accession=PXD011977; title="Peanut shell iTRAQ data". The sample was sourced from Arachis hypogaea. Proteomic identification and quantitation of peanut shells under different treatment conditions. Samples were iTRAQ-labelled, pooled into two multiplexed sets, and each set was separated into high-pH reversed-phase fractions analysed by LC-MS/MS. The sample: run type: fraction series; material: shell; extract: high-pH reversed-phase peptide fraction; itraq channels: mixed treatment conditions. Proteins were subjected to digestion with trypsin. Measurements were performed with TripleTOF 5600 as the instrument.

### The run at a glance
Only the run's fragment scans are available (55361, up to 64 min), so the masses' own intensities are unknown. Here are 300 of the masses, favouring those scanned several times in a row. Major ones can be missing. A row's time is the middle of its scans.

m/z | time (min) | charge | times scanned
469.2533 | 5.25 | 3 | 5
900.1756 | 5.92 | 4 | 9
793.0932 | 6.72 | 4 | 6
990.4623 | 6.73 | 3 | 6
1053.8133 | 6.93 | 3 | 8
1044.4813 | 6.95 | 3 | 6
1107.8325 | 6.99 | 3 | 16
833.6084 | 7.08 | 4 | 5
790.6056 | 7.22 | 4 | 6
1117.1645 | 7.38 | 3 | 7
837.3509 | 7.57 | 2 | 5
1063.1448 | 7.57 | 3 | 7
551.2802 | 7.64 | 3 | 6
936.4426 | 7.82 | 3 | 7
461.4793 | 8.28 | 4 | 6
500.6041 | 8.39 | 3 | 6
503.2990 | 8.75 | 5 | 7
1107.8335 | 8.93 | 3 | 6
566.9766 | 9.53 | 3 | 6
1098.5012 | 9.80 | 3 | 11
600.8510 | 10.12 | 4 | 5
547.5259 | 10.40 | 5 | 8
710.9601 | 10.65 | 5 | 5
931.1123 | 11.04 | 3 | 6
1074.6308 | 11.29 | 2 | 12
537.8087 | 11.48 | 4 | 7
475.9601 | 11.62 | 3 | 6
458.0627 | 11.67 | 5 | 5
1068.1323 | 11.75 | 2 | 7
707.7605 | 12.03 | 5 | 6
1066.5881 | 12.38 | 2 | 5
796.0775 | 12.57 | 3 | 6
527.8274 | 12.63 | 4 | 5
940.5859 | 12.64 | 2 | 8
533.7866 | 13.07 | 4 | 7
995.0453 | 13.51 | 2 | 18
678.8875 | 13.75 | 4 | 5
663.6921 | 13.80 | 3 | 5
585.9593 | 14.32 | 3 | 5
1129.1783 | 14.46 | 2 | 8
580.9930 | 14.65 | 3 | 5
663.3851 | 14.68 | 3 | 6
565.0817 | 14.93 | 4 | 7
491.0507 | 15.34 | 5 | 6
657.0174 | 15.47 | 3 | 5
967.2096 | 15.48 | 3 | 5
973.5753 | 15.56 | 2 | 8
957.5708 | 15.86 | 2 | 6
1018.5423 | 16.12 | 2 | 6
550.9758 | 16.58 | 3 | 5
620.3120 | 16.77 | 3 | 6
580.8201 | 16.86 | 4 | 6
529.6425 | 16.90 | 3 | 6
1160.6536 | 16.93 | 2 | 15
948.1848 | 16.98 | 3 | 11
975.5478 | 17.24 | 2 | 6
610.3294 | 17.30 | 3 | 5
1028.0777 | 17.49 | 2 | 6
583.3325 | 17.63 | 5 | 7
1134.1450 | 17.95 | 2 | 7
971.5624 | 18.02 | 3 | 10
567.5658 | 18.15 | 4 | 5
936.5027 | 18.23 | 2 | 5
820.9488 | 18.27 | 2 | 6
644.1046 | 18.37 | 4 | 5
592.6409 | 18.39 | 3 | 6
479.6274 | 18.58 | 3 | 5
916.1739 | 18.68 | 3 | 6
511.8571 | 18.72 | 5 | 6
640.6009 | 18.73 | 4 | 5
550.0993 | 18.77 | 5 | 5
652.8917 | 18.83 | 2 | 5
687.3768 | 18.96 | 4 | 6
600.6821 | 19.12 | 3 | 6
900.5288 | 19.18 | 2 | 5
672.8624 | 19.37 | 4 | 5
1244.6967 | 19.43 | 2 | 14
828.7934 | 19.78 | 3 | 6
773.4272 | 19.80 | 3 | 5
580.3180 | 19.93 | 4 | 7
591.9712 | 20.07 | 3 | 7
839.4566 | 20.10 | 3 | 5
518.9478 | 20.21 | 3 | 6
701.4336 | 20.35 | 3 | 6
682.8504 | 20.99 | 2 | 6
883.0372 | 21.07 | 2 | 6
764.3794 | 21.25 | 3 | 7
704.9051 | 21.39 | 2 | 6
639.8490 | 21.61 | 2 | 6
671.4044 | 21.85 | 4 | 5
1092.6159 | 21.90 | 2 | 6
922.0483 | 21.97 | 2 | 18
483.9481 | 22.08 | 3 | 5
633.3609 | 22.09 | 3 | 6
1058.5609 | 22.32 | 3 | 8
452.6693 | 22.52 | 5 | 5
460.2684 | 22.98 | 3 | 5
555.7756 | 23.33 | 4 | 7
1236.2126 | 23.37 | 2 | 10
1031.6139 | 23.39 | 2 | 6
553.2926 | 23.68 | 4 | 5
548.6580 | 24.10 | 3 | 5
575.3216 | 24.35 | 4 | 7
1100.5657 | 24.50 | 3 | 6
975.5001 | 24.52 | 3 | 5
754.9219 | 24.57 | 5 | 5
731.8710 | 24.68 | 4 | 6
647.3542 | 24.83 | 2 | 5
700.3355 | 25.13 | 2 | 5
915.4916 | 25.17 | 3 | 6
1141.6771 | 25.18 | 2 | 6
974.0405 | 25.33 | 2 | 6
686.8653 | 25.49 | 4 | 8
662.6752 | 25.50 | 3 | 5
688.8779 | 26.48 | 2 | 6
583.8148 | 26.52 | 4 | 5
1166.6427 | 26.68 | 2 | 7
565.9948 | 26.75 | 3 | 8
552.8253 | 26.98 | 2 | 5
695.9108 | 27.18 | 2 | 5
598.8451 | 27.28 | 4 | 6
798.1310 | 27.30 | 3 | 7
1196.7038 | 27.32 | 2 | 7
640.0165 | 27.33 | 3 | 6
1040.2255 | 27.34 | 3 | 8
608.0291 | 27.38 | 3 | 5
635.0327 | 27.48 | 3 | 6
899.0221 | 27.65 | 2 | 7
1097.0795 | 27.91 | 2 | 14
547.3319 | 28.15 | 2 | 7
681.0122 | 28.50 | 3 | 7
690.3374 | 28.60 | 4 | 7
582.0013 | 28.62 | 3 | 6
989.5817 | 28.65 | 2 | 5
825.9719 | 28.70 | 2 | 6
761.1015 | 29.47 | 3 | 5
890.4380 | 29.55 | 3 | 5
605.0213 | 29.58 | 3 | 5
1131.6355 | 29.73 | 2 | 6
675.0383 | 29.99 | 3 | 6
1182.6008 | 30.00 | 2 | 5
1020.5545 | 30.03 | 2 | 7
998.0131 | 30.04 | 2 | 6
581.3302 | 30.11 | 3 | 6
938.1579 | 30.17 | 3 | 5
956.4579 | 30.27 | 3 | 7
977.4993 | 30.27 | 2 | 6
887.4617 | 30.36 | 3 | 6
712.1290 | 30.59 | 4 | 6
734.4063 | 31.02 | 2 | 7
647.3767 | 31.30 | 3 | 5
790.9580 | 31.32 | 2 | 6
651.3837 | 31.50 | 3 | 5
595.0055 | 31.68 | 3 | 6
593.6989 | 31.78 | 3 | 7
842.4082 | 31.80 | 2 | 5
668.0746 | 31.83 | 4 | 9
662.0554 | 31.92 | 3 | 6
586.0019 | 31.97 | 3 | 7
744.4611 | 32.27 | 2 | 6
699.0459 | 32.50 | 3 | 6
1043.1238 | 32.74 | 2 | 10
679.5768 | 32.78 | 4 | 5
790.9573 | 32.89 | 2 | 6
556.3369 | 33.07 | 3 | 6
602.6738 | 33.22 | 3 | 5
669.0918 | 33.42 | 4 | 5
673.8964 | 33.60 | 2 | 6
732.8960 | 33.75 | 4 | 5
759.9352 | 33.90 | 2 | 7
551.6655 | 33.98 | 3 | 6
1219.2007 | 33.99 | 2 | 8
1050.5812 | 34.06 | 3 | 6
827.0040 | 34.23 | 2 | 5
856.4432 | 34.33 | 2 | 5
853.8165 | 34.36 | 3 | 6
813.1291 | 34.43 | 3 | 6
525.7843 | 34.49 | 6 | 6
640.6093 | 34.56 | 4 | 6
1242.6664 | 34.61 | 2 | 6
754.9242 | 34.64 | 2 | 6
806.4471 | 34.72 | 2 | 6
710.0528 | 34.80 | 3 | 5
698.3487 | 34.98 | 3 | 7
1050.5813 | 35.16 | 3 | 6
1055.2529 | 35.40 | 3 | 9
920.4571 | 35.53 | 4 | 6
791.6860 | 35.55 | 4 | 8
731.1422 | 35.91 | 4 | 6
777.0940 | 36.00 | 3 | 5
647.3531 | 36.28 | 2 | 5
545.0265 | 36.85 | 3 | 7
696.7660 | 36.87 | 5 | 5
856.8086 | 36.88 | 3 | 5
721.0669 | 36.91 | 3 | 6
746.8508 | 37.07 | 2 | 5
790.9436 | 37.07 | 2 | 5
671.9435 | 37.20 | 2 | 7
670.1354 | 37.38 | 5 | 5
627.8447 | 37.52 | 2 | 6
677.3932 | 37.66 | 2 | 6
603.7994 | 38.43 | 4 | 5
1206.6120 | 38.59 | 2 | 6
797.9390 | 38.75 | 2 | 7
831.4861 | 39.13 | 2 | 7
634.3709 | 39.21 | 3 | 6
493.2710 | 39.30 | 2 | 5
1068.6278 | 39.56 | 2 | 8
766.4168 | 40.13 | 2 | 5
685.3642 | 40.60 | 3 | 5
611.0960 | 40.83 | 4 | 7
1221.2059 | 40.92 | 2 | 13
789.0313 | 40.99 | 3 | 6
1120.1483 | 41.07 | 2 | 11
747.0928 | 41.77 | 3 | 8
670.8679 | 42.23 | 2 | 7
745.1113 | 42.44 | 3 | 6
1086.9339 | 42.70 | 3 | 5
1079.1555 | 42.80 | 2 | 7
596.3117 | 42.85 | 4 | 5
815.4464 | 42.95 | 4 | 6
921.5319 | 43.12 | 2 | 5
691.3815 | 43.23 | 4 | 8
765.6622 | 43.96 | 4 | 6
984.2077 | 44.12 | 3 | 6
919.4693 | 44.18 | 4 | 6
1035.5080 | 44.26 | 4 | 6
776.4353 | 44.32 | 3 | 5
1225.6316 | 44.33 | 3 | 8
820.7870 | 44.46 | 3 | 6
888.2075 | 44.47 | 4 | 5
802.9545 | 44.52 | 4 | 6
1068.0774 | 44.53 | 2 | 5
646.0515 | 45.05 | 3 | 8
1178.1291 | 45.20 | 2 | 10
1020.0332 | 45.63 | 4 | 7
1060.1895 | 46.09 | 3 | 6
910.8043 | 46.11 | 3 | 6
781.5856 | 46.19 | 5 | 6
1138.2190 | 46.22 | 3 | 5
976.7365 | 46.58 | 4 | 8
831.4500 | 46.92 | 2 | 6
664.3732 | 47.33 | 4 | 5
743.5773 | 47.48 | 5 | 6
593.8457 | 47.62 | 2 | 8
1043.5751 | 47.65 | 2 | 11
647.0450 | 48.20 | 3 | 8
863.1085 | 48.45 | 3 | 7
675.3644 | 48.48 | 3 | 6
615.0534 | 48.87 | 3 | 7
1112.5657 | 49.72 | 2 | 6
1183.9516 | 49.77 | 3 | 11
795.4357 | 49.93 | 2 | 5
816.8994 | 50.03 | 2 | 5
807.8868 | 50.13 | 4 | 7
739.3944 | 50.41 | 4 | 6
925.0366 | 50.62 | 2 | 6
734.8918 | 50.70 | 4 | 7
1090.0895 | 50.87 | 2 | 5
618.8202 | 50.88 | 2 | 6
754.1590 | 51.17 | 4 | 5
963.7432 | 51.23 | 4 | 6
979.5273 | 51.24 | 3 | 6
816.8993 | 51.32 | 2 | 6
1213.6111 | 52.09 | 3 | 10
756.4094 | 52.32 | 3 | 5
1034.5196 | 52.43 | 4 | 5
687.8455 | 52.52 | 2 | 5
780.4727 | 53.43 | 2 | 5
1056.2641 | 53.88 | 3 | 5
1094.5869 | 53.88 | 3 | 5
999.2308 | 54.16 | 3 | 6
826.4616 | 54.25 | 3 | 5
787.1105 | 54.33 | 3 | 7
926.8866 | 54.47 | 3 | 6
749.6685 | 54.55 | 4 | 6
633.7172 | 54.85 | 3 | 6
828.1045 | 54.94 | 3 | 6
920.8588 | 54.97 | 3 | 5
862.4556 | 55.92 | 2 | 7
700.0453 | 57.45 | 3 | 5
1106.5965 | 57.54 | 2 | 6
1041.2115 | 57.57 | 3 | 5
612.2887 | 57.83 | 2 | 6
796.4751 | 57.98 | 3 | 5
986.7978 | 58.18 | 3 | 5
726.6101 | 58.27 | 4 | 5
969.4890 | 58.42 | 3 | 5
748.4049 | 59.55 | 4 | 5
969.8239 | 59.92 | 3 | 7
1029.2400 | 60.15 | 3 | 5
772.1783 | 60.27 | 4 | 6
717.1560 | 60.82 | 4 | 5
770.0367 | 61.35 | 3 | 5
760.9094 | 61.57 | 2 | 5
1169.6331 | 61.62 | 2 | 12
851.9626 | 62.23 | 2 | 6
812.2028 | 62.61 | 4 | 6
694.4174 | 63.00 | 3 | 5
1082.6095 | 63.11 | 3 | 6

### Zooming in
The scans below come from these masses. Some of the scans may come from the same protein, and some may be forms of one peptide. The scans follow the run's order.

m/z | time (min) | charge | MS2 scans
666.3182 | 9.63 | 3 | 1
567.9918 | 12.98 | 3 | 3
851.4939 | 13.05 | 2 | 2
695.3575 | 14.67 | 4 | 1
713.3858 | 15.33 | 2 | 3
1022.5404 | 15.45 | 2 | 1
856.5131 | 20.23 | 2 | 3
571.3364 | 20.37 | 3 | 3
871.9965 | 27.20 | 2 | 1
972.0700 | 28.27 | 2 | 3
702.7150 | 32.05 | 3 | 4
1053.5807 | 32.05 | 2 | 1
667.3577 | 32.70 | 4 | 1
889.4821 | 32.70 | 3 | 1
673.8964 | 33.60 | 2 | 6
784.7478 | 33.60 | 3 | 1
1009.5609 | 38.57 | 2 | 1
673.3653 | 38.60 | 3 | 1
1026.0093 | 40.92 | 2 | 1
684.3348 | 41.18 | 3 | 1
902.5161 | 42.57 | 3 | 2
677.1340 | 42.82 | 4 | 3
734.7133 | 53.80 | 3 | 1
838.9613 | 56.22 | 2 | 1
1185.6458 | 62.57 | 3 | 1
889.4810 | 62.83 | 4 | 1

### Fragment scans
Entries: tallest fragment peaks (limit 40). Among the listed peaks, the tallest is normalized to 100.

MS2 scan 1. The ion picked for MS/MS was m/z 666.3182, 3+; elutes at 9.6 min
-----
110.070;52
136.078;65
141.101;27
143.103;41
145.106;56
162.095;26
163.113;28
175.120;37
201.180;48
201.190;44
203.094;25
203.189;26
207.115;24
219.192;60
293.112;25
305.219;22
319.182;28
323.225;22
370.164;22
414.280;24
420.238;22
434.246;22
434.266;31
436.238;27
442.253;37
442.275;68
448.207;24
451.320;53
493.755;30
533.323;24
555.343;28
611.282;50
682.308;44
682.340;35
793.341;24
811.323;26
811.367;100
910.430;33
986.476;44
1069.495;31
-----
Interpreted peaks:
* 175.120 = y1 +R
* 448.207 = y4 +ESG
* 611.282 = y5 +Y
* 682.308 = y6 +A
* 811.367 = y7 +E
* 910.430 = y8 +V
* 442.275 = b1 +(itraq8)-H
* 436.238 = b6++
* 986.476 = b7 +D
* 493.755 = b7++
* 793.341 = y7-H2O
* 414.280 = a1
* 110.070 = Imm-H
* 136.078 = Imm-Y
Rank 1: (itraq8)-HLGGSDDTVEAYESGR
Posterior probability: 99%
From: Glutaredoxin domain-containing protein (Ahy_A03g014145, A0A445DXB7)

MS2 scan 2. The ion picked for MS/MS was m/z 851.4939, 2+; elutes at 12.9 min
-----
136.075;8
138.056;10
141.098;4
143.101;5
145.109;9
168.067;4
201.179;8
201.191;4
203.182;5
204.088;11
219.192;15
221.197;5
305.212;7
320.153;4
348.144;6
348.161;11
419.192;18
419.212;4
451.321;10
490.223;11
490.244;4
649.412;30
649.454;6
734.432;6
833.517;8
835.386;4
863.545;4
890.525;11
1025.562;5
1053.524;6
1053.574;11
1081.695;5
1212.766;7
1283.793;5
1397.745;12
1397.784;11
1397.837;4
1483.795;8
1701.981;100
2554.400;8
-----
Interpreted peaks:
* 451.321 = y1 +K(itraq8)
* 649.412 = y3 +PT
* 1212.766 = y5 +MK(itraq8)
* 1283.793 = y6 +A
* 348.161 = b3 +(ac)-AAY
* 419.192 = b4 +A
* 490.223 = b5 +A
* 1053.574 = b7 +MK(itraq8)
* 1701.981 = p
* 136.075 = Imm-Y
* 305.212 = cleaved tag
Rank 1: (ac)-AAYAAMK(itraq8)PTK(itraq8)
Posterior probability: 99%
From: Small ribosomal subunit protein uS10 domain-containing protein (Ahy_A02g009160, A0A445EG00)

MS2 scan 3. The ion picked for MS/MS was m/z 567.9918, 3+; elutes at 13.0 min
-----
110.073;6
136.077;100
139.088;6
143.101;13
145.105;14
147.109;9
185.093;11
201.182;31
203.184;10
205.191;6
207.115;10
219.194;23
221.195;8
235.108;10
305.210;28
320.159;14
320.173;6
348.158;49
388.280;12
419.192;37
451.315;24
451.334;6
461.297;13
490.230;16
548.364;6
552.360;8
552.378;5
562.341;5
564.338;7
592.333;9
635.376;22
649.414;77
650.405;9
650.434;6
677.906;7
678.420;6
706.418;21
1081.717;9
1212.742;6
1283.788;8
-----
Same neutral mass as scan 2, at another charge and at about the same time. Shared peaks include that scan's b3, b4, b5, y1, y3, y5 and y6.
Interpreted peaks:
* 451.315 = y1 +K(itraq8)
* 552.360 = y2 +T
* 649.414 = y3 +P
* 1081.717 = y4 +K(itraq8)
* 1212.742 = y5 +M
* 1283.788 = y6 +A
* 185.093 = b2 +(ac)-AA
* 348.158 = b3 +Y
* 419.192 = b4 +A
* 490.230 = b5 +A
* 320.159 = a3
* 235.108 = internal-AY
* 706.418 = internal-AAMK(itraq8)
* 136.077 = Imm-Y
* 305.210 = cleaved tag
Rank 1: (ac)-AAYAAMK(itraq8)PTK(itraq8)
Posterior probability: 99%
From: Small ribosomal subunit protein uS10 domain-containing protein (Ahy_A02g009160, A0A445EG00)

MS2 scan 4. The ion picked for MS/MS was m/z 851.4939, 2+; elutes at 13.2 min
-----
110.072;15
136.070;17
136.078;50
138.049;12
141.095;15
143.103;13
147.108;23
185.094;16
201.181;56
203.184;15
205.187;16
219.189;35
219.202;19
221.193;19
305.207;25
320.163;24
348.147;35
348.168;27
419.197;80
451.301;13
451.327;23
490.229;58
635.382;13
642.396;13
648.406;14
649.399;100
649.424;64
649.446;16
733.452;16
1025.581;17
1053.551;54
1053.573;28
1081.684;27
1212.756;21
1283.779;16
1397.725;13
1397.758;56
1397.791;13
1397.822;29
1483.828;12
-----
Same precursor as scan 2 and at about the same time. The peaks in common include scan 2's b4, b5, b7, y1, y3, y5 and y6.
Interpreted peaks:
* 451.327 = y1 +K(itraq8)
* 649.424 = y3 +PT
* 1212.756 = y5 +MK(itraq8)
* 1283.779 = y6 +A
* 642.396 = y6++
* 185.094 = b2 +(ac)-AA
* 419.197 = b4 +YA
* 490.229 = b5 +A
* 1053.573 = b7 +MK(itraq8)
* 320.163 = a3
* 1025.581 = a7
* 635.382 = internal-AMK(itraq8)
* 136.078 = Imm-Y
Rank 1: (ac)-AAYAAMK(itraq8)PTK(itraq8)
Posterior probability: 99%
From: Small ribosomal subunit protein uS10 domain-containing protein (Ahy_A02g009160, A0A445EG00)

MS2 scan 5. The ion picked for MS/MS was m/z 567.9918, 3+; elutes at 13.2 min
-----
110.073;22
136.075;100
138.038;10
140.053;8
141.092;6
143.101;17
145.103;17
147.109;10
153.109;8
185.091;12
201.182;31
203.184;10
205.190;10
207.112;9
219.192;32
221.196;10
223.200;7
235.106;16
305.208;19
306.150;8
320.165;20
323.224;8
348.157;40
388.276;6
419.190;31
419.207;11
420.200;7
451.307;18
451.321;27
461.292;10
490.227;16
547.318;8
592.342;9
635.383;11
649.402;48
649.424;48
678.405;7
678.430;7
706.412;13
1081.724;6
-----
Same precursor as scan 3 and at about the same time. The peaks in common include that scan's b2, b3, b4, b5, y1, y3 and y4.
Interpreted peaks:
* 451.321 = y1 +K(itraq8)
* 649.424 = y3 +PT
* 1081.724 = y4 +K(itraq8)
* 185.091 = b2 +(ac)-AA
* 348.157 = b3 +Y
* 419.190 = b4 +A
* 490.227 = b5 +A
* 320.165 = a3
* 207.112 = internal-AY-CO
* 235.106 = internal-AY
* 136.075 = Imm-Y
Rank 1: (ac)-AAYAAMK(itraq8)PTK(itraq8)
Posterior probability: 99%
From: Small ribosomal subunit protein uS10 domain-containing protein (Ahy_A02g009160, A0A445EG00)

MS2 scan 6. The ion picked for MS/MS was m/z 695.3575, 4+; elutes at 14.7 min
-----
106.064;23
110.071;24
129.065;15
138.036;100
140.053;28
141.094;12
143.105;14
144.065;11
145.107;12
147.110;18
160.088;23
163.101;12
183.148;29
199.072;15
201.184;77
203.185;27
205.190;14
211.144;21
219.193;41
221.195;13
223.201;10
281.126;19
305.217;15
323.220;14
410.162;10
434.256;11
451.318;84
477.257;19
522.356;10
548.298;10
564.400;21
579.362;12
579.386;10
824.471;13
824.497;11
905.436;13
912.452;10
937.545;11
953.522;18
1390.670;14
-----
Interpreted peaks:
* 451.318 = y1 +K(itraq8)
* 434.256 = b1 +(itraq8)-E
* 905.436 = b5
* 110.071 = Imm-H
Rank 1: (itraq8)-ELN(deam)QDAHVVELDERDDGSK(itraq8)
Posterior probability: 15%
Could also be: (itraq8)-ELNQDAHVVELDERDDGSK(itraq8) as its M+1 isotope (15%); (itraq8)-ELNQ(deam)DAHVVELDERDDGSK(itraq8) (5%)
From: Glutaredoxin domain-containing protein (Ahy_A03g014145, A0A445DXB7), if the peptide is right

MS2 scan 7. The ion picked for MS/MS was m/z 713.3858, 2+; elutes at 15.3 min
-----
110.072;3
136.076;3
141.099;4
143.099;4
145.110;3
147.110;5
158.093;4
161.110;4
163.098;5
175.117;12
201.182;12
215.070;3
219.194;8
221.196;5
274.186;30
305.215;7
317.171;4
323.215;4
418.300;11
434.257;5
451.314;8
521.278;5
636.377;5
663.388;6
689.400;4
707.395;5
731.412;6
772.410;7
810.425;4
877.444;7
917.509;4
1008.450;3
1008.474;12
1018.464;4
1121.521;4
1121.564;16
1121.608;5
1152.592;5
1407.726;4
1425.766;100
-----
Interpreted peaks:
* 175.117 = y1 +R
* 274.186 = y2 +V
* 877.444 = y9
* 1008.474 = y10 +M
* 418.300 = b1 +(itraq8)-I
* 636.377 = b3 +MS
* 707.395 = b4 +A
* 1152.592 = b9
* 158.093 = y1-NH3
* 772.410 = y8-H2O
* 689.400 = b4-H2O
* 1425.766 = p
* 305.215 = cleaved tag
Rank 1: (itraq8)-IMSAATSADVR
Posterior probability: 99%
From: ERAD-associated E3 ubiquitin-protein ligase component HRD3A (Ahy_A03g010729, A0A445DNC3)

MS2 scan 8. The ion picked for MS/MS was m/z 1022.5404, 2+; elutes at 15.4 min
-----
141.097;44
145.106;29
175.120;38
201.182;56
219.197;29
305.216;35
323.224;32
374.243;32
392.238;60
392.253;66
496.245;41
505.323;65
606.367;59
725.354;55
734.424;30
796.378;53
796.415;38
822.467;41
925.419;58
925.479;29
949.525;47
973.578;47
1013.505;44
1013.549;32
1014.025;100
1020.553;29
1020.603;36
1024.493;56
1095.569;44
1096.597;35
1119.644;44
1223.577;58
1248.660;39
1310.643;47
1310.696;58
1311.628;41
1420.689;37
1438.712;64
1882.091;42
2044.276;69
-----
Interpreted peaks:
* 175.120 = y1 +R
* 496.245 = y4 +SSF
* 725.354 = y6 +TQ
* 796.378 = y7 +A
* 925.419 = y8 +E
* 1024.493 = y9 +V
* 1223.577 = y11 +QA
* 1310.643 = y12 +S
* 1438.712 = y13 +Q
* 392.238 = b1 +(itraq8)-S
* 505.323 = b2 +L
* 606.367 = b3 +T
* 734.424 = b4 +Q
* 949.525 = b6 +SQ
* 1020.553 = b7 +A
* 1119.644 = b8 +V
* 1248.660 = b9 +E
* 1420.689 = y13-H2O
* 1013.549 = p-H2O++
* 1014.025 = p-NH3++
Rank 1: (itraq8)-SLTQSQAVEATQSSFR
Posterior probability: 99%
From: Divinyl chlorophyllide a 8-vinyl-reductase, chloroplastic (Ahy_A10g047590, A0A445B319)

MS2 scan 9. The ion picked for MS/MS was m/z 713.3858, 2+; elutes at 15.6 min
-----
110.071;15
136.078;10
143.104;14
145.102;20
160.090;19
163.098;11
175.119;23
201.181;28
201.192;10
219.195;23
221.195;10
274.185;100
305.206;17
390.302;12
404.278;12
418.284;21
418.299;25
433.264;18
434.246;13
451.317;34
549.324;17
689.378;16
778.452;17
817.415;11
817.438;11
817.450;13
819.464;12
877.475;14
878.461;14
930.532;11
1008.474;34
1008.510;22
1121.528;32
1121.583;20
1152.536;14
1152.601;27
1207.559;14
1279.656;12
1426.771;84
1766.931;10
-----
The same precursor as scan 7 and at about the same time. Recurring here: that scan's b1, b9, y1, y2 and y10.
Interpreted peaks:
* 175.119 = y1 +R
* 274.185 = y2 +V
* 1008.474 = y10
* 418.299 = b1 +(itraq8)-I
* 778.452 = b5
* 1152.601 = b9
* 390.302 = a1
Rank 1: (itraq8)-IMSAATSADVR
Posterior probability: 90%
From: ERAD-associated E3 ubiquitin-protein ligase component HRD3A (Ahy_A03g010729, A0A445DNC3)

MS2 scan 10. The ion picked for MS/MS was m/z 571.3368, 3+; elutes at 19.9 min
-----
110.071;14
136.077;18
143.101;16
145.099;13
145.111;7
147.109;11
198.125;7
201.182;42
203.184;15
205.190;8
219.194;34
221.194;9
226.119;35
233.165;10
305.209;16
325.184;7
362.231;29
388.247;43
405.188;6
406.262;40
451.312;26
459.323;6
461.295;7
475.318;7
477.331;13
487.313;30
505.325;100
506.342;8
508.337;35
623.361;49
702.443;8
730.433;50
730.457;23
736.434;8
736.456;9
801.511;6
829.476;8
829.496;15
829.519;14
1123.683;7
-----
Interpreted peaks:
* 451.312 = y1 +K(itraq8)
* 508.337 = y2 +G
* 623.361 = y3 +N(deam)
* 736.456 = y4 +I
* 406.262 = b1 +(itraq8)-T
* 505.325 = b2 +V
* 730.433 = b4 +PQ
* 829.519 = b5 +V
* 487.313 = b2-H2O
* 477.331 = a2
* 702.443 = a4
* 801.511 = a5
* 226.119 = internal-PQ
* 325.184 = internal-VPQ
* 305.209 = cleaved tag
Rank 1: (itraq8)-TVPQVFIN(deam)GK(itraq8)
Posterior probability: 99%
From: Glutaredoxin domain-containing protein (Ahy_A03g014145, A0A445DXB7)

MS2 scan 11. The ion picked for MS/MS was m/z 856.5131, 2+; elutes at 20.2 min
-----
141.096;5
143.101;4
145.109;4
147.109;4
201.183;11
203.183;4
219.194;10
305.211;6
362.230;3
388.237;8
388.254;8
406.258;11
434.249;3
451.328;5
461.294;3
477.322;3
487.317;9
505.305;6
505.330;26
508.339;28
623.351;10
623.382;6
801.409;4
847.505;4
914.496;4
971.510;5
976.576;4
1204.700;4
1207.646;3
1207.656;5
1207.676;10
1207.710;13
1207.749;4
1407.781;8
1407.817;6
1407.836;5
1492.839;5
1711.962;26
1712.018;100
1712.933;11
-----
Same neutral mass as scan 10, in a different charge state and at about the same time. The peaks in common include that scan's b1, b2 and y2.
Interpreted peaks:
* 508.339 = y2 +GK(itraq8)
* 1207.710 = y8
* 406.258 = b1 +(itraq8)-T
* 505.330 = b2 +V
* 976.576 = b6
* 1204.700 = b8 +IN(deam)
* 487.317 = b2-H2O
* 847.505 = p-H2O++
* 1712.018 = p
* 305.211 = cleaved tag
Rank 1: (itraq8)-TVPQVFIN(deam)GK(itraq8)
Posterior probability: 60%
From: Glutaredoxin domain-containing protein (Ahy_A03g014145, A0A445DXB7), if the peptide is right

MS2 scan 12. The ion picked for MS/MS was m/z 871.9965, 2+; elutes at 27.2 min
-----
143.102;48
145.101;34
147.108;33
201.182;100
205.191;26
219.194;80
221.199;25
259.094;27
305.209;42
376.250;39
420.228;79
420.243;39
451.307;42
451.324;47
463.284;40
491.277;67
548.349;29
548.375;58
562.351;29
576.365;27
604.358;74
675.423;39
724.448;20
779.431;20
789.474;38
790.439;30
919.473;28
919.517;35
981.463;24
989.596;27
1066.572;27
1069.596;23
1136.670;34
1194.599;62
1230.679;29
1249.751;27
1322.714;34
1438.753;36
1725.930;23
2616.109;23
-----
Interpreted peaks:
* 451.324 = y1 +K(itraq8)
* 548.375 = y2 +P
* 420.243 = b1 +(itraq8)-D
* 491.277 = b2 +A
* 604.358 = b3 +L
* 790.439 = b4 +W
* 919.473 = b5 +E
* 1066.572 = b6 +F
* 1194.599 = b7 +Q
* 463.284 = a2
* 576.365 = a3
Rank 1: (itraq8)-DALWEFQPK(itraq8) as its M+1 isotope
Posterior probability: 99%
From: V-type proton ATPase catalytic subunit A (Ahy_A04g021649, A0A445DLJ6)

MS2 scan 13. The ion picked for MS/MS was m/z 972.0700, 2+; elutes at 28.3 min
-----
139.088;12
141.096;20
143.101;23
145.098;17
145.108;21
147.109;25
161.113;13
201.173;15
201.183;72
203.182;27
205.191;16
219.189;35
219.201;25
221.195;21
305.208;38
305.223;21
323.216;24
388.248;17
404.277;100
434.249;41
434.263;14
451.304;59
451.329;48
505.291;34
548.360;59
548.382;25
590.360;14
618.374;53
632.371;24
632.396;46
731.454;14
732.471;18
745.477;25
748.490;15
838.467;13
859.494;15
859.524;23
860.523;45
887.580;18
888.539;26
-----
Interpreted peaks:
* 404.277 = b1 +(itraq8)-V
* 632.396 = b3 +ID
* 745.477 = b4 +L
Rank 1: (itraq8)-VIDLYSSPDVVK(itraq8)
Posterior probability: 90%
From: Small ribosomal subunit protein uS10 domain-containing protein (Ahy_A02g009160, A0A445EG00)

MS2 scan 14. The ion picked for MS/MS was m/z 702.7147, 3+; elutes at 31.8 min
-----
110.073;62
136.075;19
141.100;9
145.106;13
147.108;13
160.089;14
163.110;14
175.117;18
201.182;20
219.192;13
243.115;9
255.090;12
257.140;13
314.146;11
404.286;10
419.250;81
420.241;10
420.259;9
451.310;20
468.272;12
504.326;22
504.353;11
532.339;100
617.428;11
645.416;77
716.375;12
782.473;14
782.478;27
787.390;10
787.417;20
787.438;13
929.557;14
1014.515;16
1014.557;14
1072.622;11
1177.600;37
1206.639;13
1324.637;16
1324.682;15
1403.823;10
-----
Interpreted peaks:
* 175.117 = y1 +R
* 716.375 = y6
* 787.417 = y7 +A
* 1014.515 = y9 +NL
* 1177.600 = y10 +Y
* 1324.682 = y11 +F
* 419.250 = b1 +(itraq8)-N
* 532.339 = b2 +I
* 645.416 = b3 +I
* 782.478 = b4 +H
* 929.557 = b5 +F
* 1206.639 = b7 +YN
* 504.353 = a2
* 617.428 = a3
* 314.146 = internal-ANQ
* 110.073 = Imm-H
* 136.075 = Imm-Y
Rank 1: (itraq8)-NIIHFYNLANQAVER
Posterior probability: 99%
From: V-type proton ATPase catalytic subunit A (Ahy_A04g021649, A0A445DLJ6)

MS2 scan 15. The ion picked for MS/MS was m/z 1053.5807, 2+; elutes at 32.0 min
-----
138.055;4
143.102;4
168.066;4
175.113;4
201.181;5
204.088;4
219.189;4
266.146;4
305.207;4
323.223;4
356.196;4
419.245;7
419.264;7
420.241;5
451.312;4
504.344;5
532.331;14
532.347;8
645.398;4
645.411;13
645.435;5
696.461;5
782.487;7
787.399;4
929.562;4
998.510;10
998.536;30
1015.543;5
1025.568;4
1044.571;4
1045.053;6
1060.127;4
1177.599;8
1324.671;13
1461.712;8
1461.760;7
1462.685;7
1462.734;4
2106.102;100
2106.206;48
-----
The same neutral mass as scan 14, in a different charge state and at about the same time. The peaks in common include that scan's b2, b4, b5, y7, y10 and y11.
Interpreted peaks:
* 787.399 = y7
* 1177.599 = y10 +YNL
* 1324.671 = y11 +F
* 1461.712 = y12 +H
* 419.264 = b1 +(itraq8)-N
* 532.347 = b2 +I
* 645.435 = b3 +I
* 782.487 = b4 +H
* 929.562 = b5 +F
* 504.344 = a2
* 1044.571 = p-H2O++
* 1045.053 = p-NH3++
Rank 1: (itraq8)-NIIHFYNLANQAVER
Posterior probability: 90%
From: V-type proton ATPase catalytic subunit A (Ahy_A04g021649, A0A445DLJ6)

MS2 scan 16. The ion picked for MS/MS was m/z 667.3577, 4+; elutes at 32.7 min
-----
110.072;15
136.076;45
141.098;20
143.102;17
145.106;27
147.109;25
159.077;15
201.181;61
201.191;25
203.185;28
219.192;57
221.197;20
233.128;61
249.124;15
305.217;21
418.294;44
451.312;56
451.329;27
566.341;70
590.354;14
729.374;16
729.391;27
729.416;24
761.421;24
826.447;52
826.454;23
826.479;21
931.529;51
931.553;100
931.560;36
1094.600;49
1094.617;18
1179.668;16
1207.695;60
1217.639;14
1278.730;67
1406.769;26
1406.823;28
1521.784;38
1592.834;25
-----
Interpreted peaks:
* 451.312 = y1 +K(itraq8)
* 566.341 = y2 +D
* 729.416 = y3 +Y
* 826.454 = y4 +P
* 418.294 = b1 +(itraq8)-L
* 931.553 = b5
* 1094.617 = b6 +Y
* 1207.695 = b7 +L
* 1278.730 = b8 +A
* 1406.769 = b9 +Q
* 1521.784 = b10 +N(deam)
* 761.421 = b10++
* 1592.834 = b11 +A
* 249.124 = internal-FT
* 136.076 = Imm-Y
Rank 1: (itraq8)-LLREDYLAQN(deam)AFTPYDK(itraq8)
Posterior probability: 80%
Could also be: (itraq8)-LLREDYLAQNAFTPYDK(itraq8) as its M+1 isotope (10%); (itraq8)-LLREDYLAQ(deam)NAFTPYDK(itraq8) (10%)
From: V-type proton ATPase catalytic subunit A (Ahy_A04g021649, A0A445DLJ6)

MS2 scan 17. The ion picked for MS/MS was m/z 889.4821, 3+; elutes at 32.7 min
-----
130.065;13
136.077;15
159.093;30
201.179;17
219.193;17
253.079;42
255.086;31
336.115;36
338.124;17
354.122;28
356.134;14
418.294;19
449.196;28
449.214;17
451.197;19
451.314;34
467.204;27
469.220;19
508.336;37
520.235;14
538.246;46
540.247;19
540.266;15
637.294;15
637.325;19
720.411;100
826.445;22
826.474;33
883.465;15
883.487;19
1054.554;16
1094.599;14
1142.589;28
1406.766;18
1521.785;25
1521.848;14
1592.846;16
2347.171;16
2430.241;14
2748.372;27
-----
Interpreted peaks:
* 451.314 = y1 +K(itraq8)
* 826.474 = y4 +PYD
* 418.294 = b1 +(itraq8)-L
* 1094.599 = b6
* 1406.766 = b9 +LAQ
* 1521.848 = b10 +N(deam)
* 1592.846 = b11 +A
* 883.487 = p-H2O+++
* 136.077 = Imm-Y
Rank 1: (itraq8)-LLREDYLAQN(deam)AFTPYDK(itraq8)
Posterior probability: 30%
Could also be: (itraq8)-LLREDYLAQNAFTPYDK(itraq8) as its M+1 isotope (20%)
The extra dalton could be deamidation or an isotope peak.
From: V-type proton ATPase catalytic subunit A (Ahy_A04g021649, A0A445DLJ6), if the peptide is right

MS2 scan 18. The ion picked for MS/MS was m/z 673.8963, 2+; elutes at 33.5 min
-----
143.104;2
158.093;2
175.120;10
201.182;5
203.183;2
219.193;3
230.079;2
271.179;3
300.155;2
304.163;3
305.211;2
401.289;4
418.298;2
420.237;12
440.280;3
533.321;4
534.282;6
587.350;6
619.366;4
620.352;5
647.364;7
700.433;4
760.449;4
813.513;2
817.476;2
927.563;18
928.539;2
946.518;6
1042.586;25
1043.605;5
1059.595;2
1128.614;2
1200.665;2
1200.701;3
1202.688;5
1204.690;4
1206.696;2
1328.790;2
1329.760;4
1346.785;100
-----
Interpreted peaks:
* 175.120 = y1 +R
* 401.289 = y3 +II
* 587.350 = y5 +GE
* 700.433 = y6 +I
* 813.513 = y7 +L
* 927.563 = y8 +N
* 420.237 = b1 +(itraq8)-D
* 534.282 = b2 +N
* 647.364 = b3 +L
* 760.449 = b4 +I
* 817.476 = b5 +G
* 946.518 = b6 +E
* 1059.595 = b7 +I
* 158.093 = y1-NH3
* 271.179 = y2-NH3
* 1042.586 = b7-NH3
* 619.366 = a3
* 1346.785 = p
* 300.155 = internal-IGE
* 305.211 = cleaved tag
Rank 1: (itraq8)-DNLIGEIIR
Posterior probability: 99%
From: V-type proton ATPase catalytic subunit A (Ahy_A04g021649, A0A445DLJ6)

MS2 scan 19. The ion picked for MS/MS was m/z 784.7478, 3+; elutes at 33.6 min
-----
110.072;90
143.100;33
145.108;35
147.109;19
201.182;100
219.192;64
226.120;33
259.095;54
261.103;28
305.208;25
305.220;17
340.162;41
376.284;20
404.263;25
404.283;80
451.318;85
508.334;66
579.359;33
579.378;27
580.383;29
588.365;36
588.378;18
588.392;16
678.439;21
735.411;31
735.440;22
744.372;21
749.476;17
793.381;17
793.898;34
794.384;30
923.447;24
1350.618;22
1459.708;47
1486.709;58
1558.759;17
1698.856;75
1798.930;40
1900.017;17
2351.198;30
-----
Interpreted peaks:
* 451.318 = y1 +K(itraq8)
* 588.378 = y2 +H
* 735.440 = y3 +F
* 404.283 = b1 +(itraq8)-V
* 735.411 = b4 +TTE
* 588.365 = b3-H2O
* 376.284 = a1
* 110.072 = Imm-H
Rank 1: (itraq8)-VTTEFDSDSAIFFHK(itraq8)
Posterior probability: 90%
From: Outer envelope pore protein 37, chloroplastic (Ahy_A01g000592, A0A445EKL3)

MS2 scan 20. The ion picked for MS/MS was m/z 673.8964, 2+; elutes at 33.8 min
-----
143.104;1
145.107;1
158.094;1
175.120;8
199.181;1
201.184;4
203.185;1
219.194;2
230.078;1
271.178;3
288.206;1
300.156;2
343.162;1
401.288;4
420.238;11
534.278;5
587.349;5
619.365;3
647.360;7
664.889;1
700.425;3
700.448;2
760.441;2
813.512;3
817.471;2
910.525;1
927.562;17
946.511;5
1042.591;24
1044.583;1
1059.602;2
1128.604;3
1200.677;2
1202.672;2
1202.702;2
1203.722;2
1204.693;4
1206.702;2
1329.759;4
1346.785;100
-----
Same precursor as scan 18 and at about the same time. The peaks in common include scan 18's b6, b7, y1, y3, y5, y6, y7 and y8.
Interpreted peaks:
* 175.120 = y1 +R
* 288.206 = y2 +I
* 401.288 = y3 +I
* 587.349 = y5 +GE
* 700.425 = y6 +I
* 813.512 = y7 +L
* 927.562 = y8 +N
* 420.238 = b1 +(itraq8)-D
* 534.278 = b2 +N
* 647.360 = b3 +L
* 760.441 = b4 +I
* 817.471 = b5 +G
* 946.511 = b6 +E
* 1059.602 = b7 +I
* 158.094 = y1-NH3
* 271.178 = y2-NH3
* 910.525 = y8-NH3
* 1042.591 = b7-NH3
* 619.365 = a3
* 664.889 = p-H2O++
* 1346.785 = p
* 300.156 = internal-IGE
Rank 1: (itraq8)-DNLIGEIIR
Posterior probability: 99%
From: V-type proton ATPase catalytic subunit A (Ahy_A04g021649, A0A445DLJ6)

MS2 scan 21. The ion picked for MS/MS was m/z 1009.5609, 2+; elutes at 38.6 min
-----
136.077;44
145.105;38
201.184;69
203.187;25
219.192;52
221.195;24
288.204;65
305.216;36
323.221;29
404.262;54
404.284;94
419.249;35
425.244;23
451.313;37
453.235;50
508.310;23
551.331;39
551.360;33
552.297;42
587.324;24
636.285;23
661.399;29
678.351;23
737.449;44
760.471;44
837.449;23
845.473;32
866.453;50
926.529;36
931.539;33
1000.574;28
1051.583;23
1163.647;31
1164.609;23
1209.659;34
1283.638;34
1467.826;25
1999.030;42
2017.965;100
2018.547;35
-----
Interpreted peaks:
* 451.313 = y1 +K(itraq8)
* 926.529 = y6
* 404.284 = b1 +(itraq8)-V
* 551.360 = b2 +F
* 1163.647 = b8
* 1000.574 = p-H2O++
* 305.216 = cleaved tag
Rank 1: (itraq8)-VFPSLEDAAEFGK(itraq8)
Posterior probability: 90%
From: Divinyl chlorophyllide a 8-vinyl-reductase, chloroplastic (Ahy_A10g047590, A0A445B319)

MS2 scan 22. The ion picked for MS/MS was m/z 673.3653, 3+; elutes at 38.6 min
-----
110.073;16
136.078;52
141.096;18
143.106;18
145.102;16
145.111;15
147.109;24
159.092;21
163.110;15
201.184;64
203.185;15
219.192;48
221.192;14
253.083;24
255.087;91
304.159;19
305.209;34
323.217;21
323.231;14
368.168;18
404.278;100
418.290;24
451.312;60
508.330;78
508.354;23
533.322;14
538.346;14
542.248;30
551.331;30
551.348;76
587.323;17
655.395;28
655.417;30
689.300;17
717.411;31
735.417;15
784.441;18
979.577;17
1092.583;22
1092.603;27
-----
The same neutral mass as scan 21, in a different charge state and at about the same time. Recurring here: that scan's b1, b2 and y1.
Interpreted peaks:
* 451.312 = y1 +K(itraq8)
* 508.330 = y2 +G
* 655.417 = y3 +F
* 784.441 = y4 +E
* 404.278 = b1 +(itraq8)-V
* 551.348 = b2 +F
* 735.417 = b4 +PS
* 1092.583 = b7 +LED
* 717.411 = b4-H2O
* 305.209 = cleaved tag
Rank 1: (itraq8)-VFPSLEDAAEFGK(itraq8)
Posterior probability: 99%
From: Divinyl chlorophyllide a 8-vinyl-reductase, chloroplastic (Ahy_A10g047590, A0A445B319)

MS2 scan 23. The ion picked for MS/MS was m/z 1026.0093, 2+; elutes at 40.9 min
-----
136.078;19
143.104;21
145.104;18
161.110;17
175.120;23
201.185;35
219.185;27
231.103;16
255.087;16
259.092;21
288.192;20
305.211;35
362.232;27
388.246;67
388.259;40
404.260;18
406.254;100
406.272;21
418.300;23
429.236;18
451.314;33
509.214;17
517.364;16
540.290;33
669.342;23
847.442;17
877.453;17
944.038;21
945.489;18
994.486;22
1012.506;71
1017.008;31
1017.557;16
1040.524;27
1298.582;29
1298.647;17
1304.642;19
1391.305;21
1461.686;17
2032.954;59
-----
Interpreted peaks:
* 175.120 = y1 +R
* 540.290 = y4 +FFA
* 669.342 = y5 +E
* 1012.506 = y8 +TLE
* 1298.582 = y11 +GND
* 1461.686 = y12 +Y
* 406.254 = b1 +(itraq8)-T
* 994.486 = y8-H2O
* 1017.008 = p-H2O++
* 136.078 = Imm-Y
* 305.211 = cleaved tag
Rank 1: (itraq8)-TPSYGNDTLEEFFAR
Posterior probability: 99%
From: Divinyl chlorophyllide a 8-vinyl-reductase, chloroplastic (Ahy_A10g047590, A0A445B319)

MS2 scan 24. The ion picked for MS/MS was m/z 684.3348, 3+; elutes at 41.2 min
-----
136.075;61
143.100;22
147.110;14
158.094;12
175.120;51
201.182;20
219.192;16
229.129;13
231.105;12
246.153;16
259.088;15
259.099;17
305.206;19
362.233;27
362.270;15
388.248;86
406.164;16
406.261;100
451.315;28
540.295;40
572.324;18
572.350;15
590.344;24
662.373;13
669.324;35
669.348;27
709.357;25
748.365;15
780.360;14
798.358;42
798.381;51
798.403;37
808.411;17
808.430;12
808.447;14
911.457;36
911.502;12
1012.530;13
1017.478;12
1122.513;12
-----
The same neutral mass as scan 23, in a different charge state and at about the same time. The peaks in common include that scan's b1, y1 and y4.
Interpreted peaks:
* 175.120 = y1 +R
* 246.153 = y2 +A
* 540.295 = y4 +FF
* 669.324 = y5 +E
* 798.381 = y6 +E
* 911.457 = y7 +L
* 1012.530 = y8 +T
* 406.261 = b1 +(itraq8)-T
* 590.344 = b3 +PS
* 158.094 = y1-NH3
* 229.129 = y2-NH3
* 780.360 = y6-H2O
* 572.324 = b3-H2O
* 406.164 = internal-EEF
* 136.075 = Imm-Y
Rank 1: (itraq8)-TPSYGNDTLEEFFAR
Posterior probability: 99%
From: Divinyl chlorophyllide a 8-vinyl-reductase, chloroplastic (Ahy_A10g047590, A0A445B319)

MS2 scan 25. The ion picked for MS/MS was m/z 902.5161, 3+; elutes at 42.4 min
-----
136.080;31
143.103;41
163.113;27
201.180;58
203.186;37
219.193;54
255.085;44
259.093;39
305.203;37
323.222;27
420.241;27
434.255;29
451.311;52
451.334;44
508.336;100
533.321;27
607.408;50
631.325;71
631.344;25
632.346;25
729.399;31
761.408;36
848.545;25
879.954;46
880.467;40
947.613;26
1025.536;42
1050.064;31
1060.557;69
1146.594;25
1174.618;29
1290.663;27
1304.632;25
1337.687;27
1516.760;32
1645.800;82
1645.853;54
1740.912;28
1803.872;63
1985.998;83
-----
Interpreted peaks:
* 451.311 = y1 +K(itraq8)
* 508.336 = y2 +G
* 607.408 = y3 +V
* 848.545 = y5 +QL
* 947.613 = y6 +V
* 434.255 = b1 +(itraq8)-E
* 533.321 = b2 +V
* 1174.618 = b7
* 1516.760 = b10 +DLN
* 1645.853 = b11 +E
* 879.954 = b12++ +I
* 1985.998 = b14 +VQ
* 1050.064 = b15++ +L
* 1740.912 = b12-H2O
Rank 1: (itraq8)-EVLQREDDLNEIVQLVGK(itraq8)
Posterior probability: 99%
From: V-type proton ATPase catalytic subunit A (Ahy_A04g021649, A0A445DLJ6)

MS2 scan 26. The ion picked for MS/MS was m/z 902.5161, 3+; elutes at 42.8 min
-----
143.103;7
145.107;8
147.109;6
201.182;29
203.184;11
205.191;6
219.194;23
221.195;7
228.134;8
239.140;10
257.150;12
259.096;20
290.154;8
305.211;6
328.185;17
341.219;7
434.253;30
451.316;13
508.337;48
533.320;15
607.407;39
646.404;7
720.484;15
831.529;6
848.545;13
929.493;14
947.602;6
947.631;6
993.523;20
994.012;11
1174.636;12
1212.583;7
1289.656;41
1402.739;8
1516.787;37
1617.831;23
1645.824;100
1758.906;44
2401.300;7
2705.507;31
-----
Same precursor as scan 25 and at about the same time. Recurring here: scan 25's b2, b7, b10, b11, y1, y2, y3 and y5.
Interpreted peaks:
* 451.316 = y1 +K(itraq8)
* 508.337 = y2 +G
* 607.407 = y3 +V
* 720.484 = y4 +L
* 848.545 = y5 +Q
* 434.253 = b1 +(itraq8)-E
* 533.320 = b2 +V
* 646.404 = b3 +L
* 1174.636 = b7
* 1289.656 = b8 +D
* 1402.739 = b9 +L
* 1516.787 = b10 +N
* 1645.824 = b11 +E
* 1758.906 = b12 +I
* 929.493 = b13++ +V
* 993.523 = b14++ +Q
* 1617.831 = a11
* 2705.507 = p
* 228.134 = internal-LN
* 341.219 = internal-VLQ
* 305.211 = cleaved tag
Rank 1: (itraq8)-EVLQREDDLNEIVQLVGK(itraq8)
Posterior probability: 99%
From: V-type proton ATPase catalytic subunit A (Ahy_A04g021649, A0A445DLJ6)

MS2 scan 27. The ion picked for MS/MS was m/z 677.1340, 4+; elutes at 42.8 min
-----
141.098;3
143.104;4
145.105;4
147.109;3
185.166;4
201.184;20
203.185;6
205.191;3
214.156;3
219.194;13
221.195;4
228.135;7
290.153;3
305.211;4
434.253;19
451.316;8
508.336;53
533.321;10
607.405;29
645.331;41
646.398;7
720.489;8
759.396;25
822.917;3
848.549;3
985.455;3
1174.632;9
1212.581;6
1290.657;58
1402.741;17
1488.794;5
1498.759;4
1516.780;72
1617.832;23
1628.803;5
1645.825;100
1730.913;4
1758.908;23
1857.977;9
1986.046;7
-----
The same neutral mass as scan 25, in a different charge state and at about the same time. Shared peaks include scan 25's b2, b7, b10, b11, y1, y2, y3 and y5.
Interpreted peaks:
* 451.316 = y1 +K(itraq8)
* 508.336 = y2 +G
* 607.405 = y3 +V
* 720.489 = y4 +L
* 848.549 = y5 +Q
* 434.253 = b1 +(itraq8)-E
* 533.321 = b2 +V
* 646.398 = b3 +L
* 1174.632 = b7
* 645.331 = b8++ +D
* 1402.741 = b9 +L
* 1516.780 = b10 +N
* 1645.825 = b11 +E
* 1758.908 = b12 +I
* 1857.977 = b13 +V
* 1986.046 = b14 +Q
* 1628.803 = b11-NH3
* 1488.794 = a10
* 1617.832 = a11
* 1730.913 = a12
* 228.135 = internal-LN
* 305.211 = cleaved tag
Rank 1: (itraq8)-EVLQREDDLNEIVQLVGK(itraq8)
Posterior probability: 99%
From: V-type proton ATPase catalytic subunit A (Ahy_A04g021649, A0A445DLJ6)

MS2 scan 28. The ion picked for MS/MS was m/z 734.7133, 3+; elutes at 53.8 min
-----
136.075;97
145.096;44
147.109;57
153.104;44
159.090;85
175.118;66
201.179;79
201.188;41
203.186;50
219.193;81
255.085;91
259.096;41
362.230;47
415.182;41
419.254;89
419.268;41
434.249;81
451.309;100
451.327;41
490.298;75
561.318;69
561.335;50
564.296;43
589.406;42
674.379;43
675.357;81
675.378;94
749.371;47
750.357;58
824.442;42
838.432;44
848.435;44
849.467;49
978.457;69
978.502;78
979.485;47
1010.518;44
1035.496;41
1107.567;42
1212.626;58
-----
Interpreted peaks:
* 175.118 = y1 +R
* 978.502 = y7
* 419.254 = b1 +(itraq8)-N
* 490.298 = b2 +A
* 561.335 = b3 +A
* 675.378 = b4 +N
* 838.432 = b5 +Y
* 1010.518 = b7 +TA
* 415.182 = internal-PMW
* 136.075 = Imm-Y
* 159.090 = Imm-W
Rank 1: (itraq8)-NAANYTALTPMWFLER
Posterior probability: 99%
From: Acetate/butyrate--CoA ligase AAE7, peroxisomal (Ahy_A01g001052, A0A445ELW5)

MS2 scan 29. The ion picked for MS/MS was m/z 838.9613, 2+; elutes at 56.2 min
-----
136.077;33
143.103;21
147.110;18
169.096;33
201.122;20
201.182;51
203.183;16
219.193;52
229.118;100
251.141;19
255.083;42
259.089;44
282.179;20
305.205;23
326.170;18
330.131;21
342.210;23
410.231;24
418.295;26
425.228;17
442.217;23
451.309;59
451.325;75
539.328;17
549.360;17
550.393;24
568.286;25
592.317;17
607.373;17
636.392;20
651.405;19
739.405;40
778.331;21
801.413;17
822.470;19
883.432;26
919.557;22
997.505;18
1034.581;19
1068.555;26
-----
Interpreted peaks: none made
Rank 1: none found

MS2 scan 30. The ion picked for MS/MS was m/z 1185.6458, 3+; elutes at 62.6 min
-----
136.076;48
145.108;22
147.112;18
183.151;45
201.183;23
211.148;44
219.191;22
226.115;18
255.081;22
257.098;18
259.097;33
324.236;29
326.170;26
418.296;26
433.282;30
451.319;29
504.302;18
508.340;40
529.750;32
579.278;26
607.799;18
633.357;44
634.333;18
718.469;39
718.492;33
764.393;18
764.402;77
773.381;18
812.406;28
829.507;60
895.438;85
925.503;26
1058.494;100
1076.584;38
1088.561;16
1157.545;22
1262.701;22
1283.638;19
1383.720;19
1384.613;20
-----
Interpreted peaks:
* 451.319 = y1 +K(itraq8)
* 508.340 = y2 +G
* 718.469 = y4 +PI
* 1076.584 = y7 +DDQ
* 504.302 = b3 +(itraq8)-GAA
* 633.357 = b4 +E
* 764.393 = b5 +M
* 895.438 = b6 +M
* 1058.494 = b7 +Y
* 1157.545 = b8 +V
* 829.507 = y5-NH3
* 136.076 = Imm-Y
Rank 1: (itraq8)-GAAEMMYVGSTLPLLPIIMWDDQPIGK(itraq8)
Posterior probability: 90%
From: aminodeoxychorismate lyase (Ahy_B08g092532, A0A444Y468)

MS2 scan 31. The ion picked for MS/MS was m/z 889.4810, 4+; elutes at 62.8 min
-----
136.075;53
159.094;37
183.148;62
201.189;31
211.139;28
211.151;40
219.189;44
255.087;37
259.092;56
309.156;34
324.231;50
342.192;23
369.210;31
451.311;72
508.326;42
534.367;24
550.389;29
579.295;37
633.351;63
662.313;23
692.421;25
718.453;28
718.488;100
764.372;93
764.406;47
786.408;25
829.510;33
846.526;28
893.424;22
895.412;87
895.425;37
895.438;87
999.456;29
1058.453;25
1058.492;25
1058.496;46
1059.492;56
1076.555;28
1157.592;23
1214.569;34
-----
The same neutral mass as scan 30, at another charge and at about the same time. The peaks in common include scan 30's b4, b5, b6, b7 and y1.
Interpreted peaks:
* 451.311 = y1 +K(itraq8)
* 718.488 = y4 +PIG
* 846.526 = y5 +Q
* 633.351 = b4
* 764.406 = b5 +M
* 895.438 = b6 +M
* 1058.496 = b7 +Y
* 1214.569 = b9 +VG
* 829.510 = y5-NH3
* 534.367 = internal-PLLPI
* 136.075 = Imm-Y
* 159.094 = Imm-W
* 1059.492 = b7 iso1
Rank 1: (itraq8)-GAAEMMYVGSTLPLLPIIMWDDQPIGK(itraq8)
Posterior probability: 90%
From: aminodeoxychorismate lyase (Ahy_B08g092532, A0A444Y468)

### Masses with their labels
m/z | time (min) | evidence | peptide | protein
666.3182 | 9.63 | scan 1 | (itraq8)-HLGGSDDTVEAYESGR | Glutaredoxin domain-containing protein (A0A445DXB7)
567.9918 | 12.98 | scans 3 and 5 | (ac)-AAYAAMK(itraq8)PTK(itraq8) | Small ribosomal subunit protein uS10 domain-containing protein (A0A445EG00)
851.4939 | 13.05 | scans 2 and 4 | (ac)-AAYAAMK(itraq8)PTK(itraq8) | Small ribosomal subunit protein uS10 domain-containing protein (A0A445EG00)
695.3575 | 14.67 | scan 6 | (itraq8)-ELN(deam)QDAHVVELDERDDGSK(itraq8) (only a guess) | Glutaredoxin domain-containing protein (A0A445DXB7), if the peptide is right
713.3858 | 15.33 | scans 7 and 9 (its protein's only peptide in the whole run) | (itraq8)-IMSAATSADVR | ERAD-associated E3 ubiquitin-protein ligase component HRD3A (A0A445DNC3) (rests on one peptide)
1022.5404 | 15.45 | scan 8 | (itraq8)-SLTQSQAVEATQSSFR | Divinyl chlorophyllide a 8-vinyl-reductase, chloroplastic (A0A445B319)
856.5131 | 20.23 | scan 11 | (itraq8)-TVPQVFIN(deam)GK(itraq8) (uncertain) | Glutaredoxin domain-containing protein (A0A445DXB7), if the peptide is right
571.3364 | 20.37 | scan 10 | (itraq8)-TVPQVFIN(deam)GK(itraq8) | Glutaredoxin domain-containing protein (A0A445DXB7)
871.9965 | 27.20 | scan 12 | (itraq8)-DALWEFQPK(itraq8) as its M+1 isotope | V-type proton ATPase catalytic subunit A (A0A445DLJ6)
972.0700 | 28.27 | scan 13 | (itraq8)-VIDLYSSPDVVK(itraq8) | Small ribosomal subunit protein uS10 domain-containing protein (A0A445EG00)
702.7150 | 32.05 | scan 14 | (itraq8)-NIIHFYNLANQAVER | V-type proton ATPase catalytic subunit A (A0A445DLJ6)
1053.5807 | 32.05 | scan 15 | (itraq8)-NIIHFYNLANQAVER | V-type proton ATPase catalytic subunit A (A0A445DLJ6)
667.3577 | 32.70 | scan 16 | (itraq8)-LLREDYLAQN(deam)AFTPYDK(itraq8) (modification uncertain) | V-type proton ATPase catalytic subunit A (A0A445DLJ6)
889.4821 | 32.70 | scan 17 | (itraq8)-LLREDYLAQN(deam)AFTPYDK(itraq8) (only a guess) | V-type proton ATPase catalytic subunit A (A0A445DLJ6), if the peptide is right
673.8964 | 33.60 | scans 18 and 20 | (itraq8)-DNLIGEIIR | V-type proton ATPase catalytic subunit A (A0A445DLJ6)
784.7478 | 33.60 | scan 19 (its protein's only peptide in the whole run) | (itraq8)-VTTEFDSDSAIFFHK(itraq8) | Outer envelope pore protein 37, chloroplastic (A0A445EKL3) (rests on one peptide)
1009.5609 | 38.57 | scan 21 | (itraq8)-VFPSLEDAAEFGK(itraq8) | Divinyl chlorophyllide a 8-vinyl-reductase, chloroplastic (A0A445B319)
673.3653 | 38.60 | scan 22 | (itraq8)-VFPSLEDAAEFGK(itraq8) | Divinyl chlorophyllide a 8-vinyl-reductase, chloroplastic (A0A445B319)
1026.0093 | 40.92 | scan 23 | (itraq8)-TPSYGNDTLEEFFAR | Divinyl chlorophyllide a 8-vinyl-reductase, chloroplastic (A0A445B319)
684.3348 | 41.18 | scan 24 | (itraq8)-TPSYGNDTLEEFFAR | Divinyl chlorophyllide a 8-vinyl-reductase, chloroplastic (A0A445B319)
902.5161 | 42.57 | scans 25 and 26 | (itraq8)-EVLQREDDLNEIVQLVGK(itraq8) | V-type proton ATPase catalytic subunit A (A0A445DLJ6)
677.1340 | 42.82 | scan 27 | (itraq8)-EVLQREDDLNEIVQLVGK(itraq8) | V-type proton ATPase catalytic subunit A (A0A445DLJ6)
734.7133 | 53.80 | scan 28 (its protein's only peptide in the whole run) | (itraq8)-NAANYTALTPMWFLER | Acetate/butyrate--CoA ligase AAE7, peroxisomal (A0A445ELW5) (rests on one peptide)
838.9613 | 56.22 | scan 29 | unlabelled | -
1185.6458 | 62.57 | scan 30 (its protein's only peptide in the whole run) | (itraq8)-GAAEMMYVGSTLPLLPIIMWDDQPIGK(itraq8) | aminodeoxychorismate lyase (A0A444Y468) (rests on one peptide)
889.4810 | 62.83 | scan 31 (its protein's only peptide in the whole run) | (itraq8)-GAAEMMYVGSTLPLLPIIMWDDQPIGK(itraq8) | aminodeoxychorismate lyase (A0A444Y468) (rests on one peptide)

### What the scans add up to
- Scans 1 and 10: 2 peptides of Glutaredoxin domain-containing protein (Ahy_A03g014145, A0A445DXB7). These scans cover residues 95-120 of its 135 residues. Scans 6 and 11 may belong here too.
- Scans 2, 3, 4, 5 and 13: 2 peptides of Small ribosomal subunit protein uS10 domain-containing protein (Ahy_A02g009160, A0A445EG00). These scans cover residues 2-11 and 114-125 of its 145 residues.
- Scans 8, 21, 22, 23 and 24: 3 peptides of Divinyl chlorophyllide a 8-vinyl-reductase, chloroplastic (Ahy_A10g047590, A0A445B319). These scans cover residues 62-77, 348-360 and 385-399 of its 433 residues.
- Scans 12, 14, 15, 16, 18, 20, 25, 26 and 27: 5 peptides of V-type proton ATPase catalytic subunit A (Ahy_A04g021649, A0A445DLJ6). These scans cover residues 135-143, 217-225, 568-585, 601-617 and 630-644 of its 707 residues. Scan 17 may belong here too.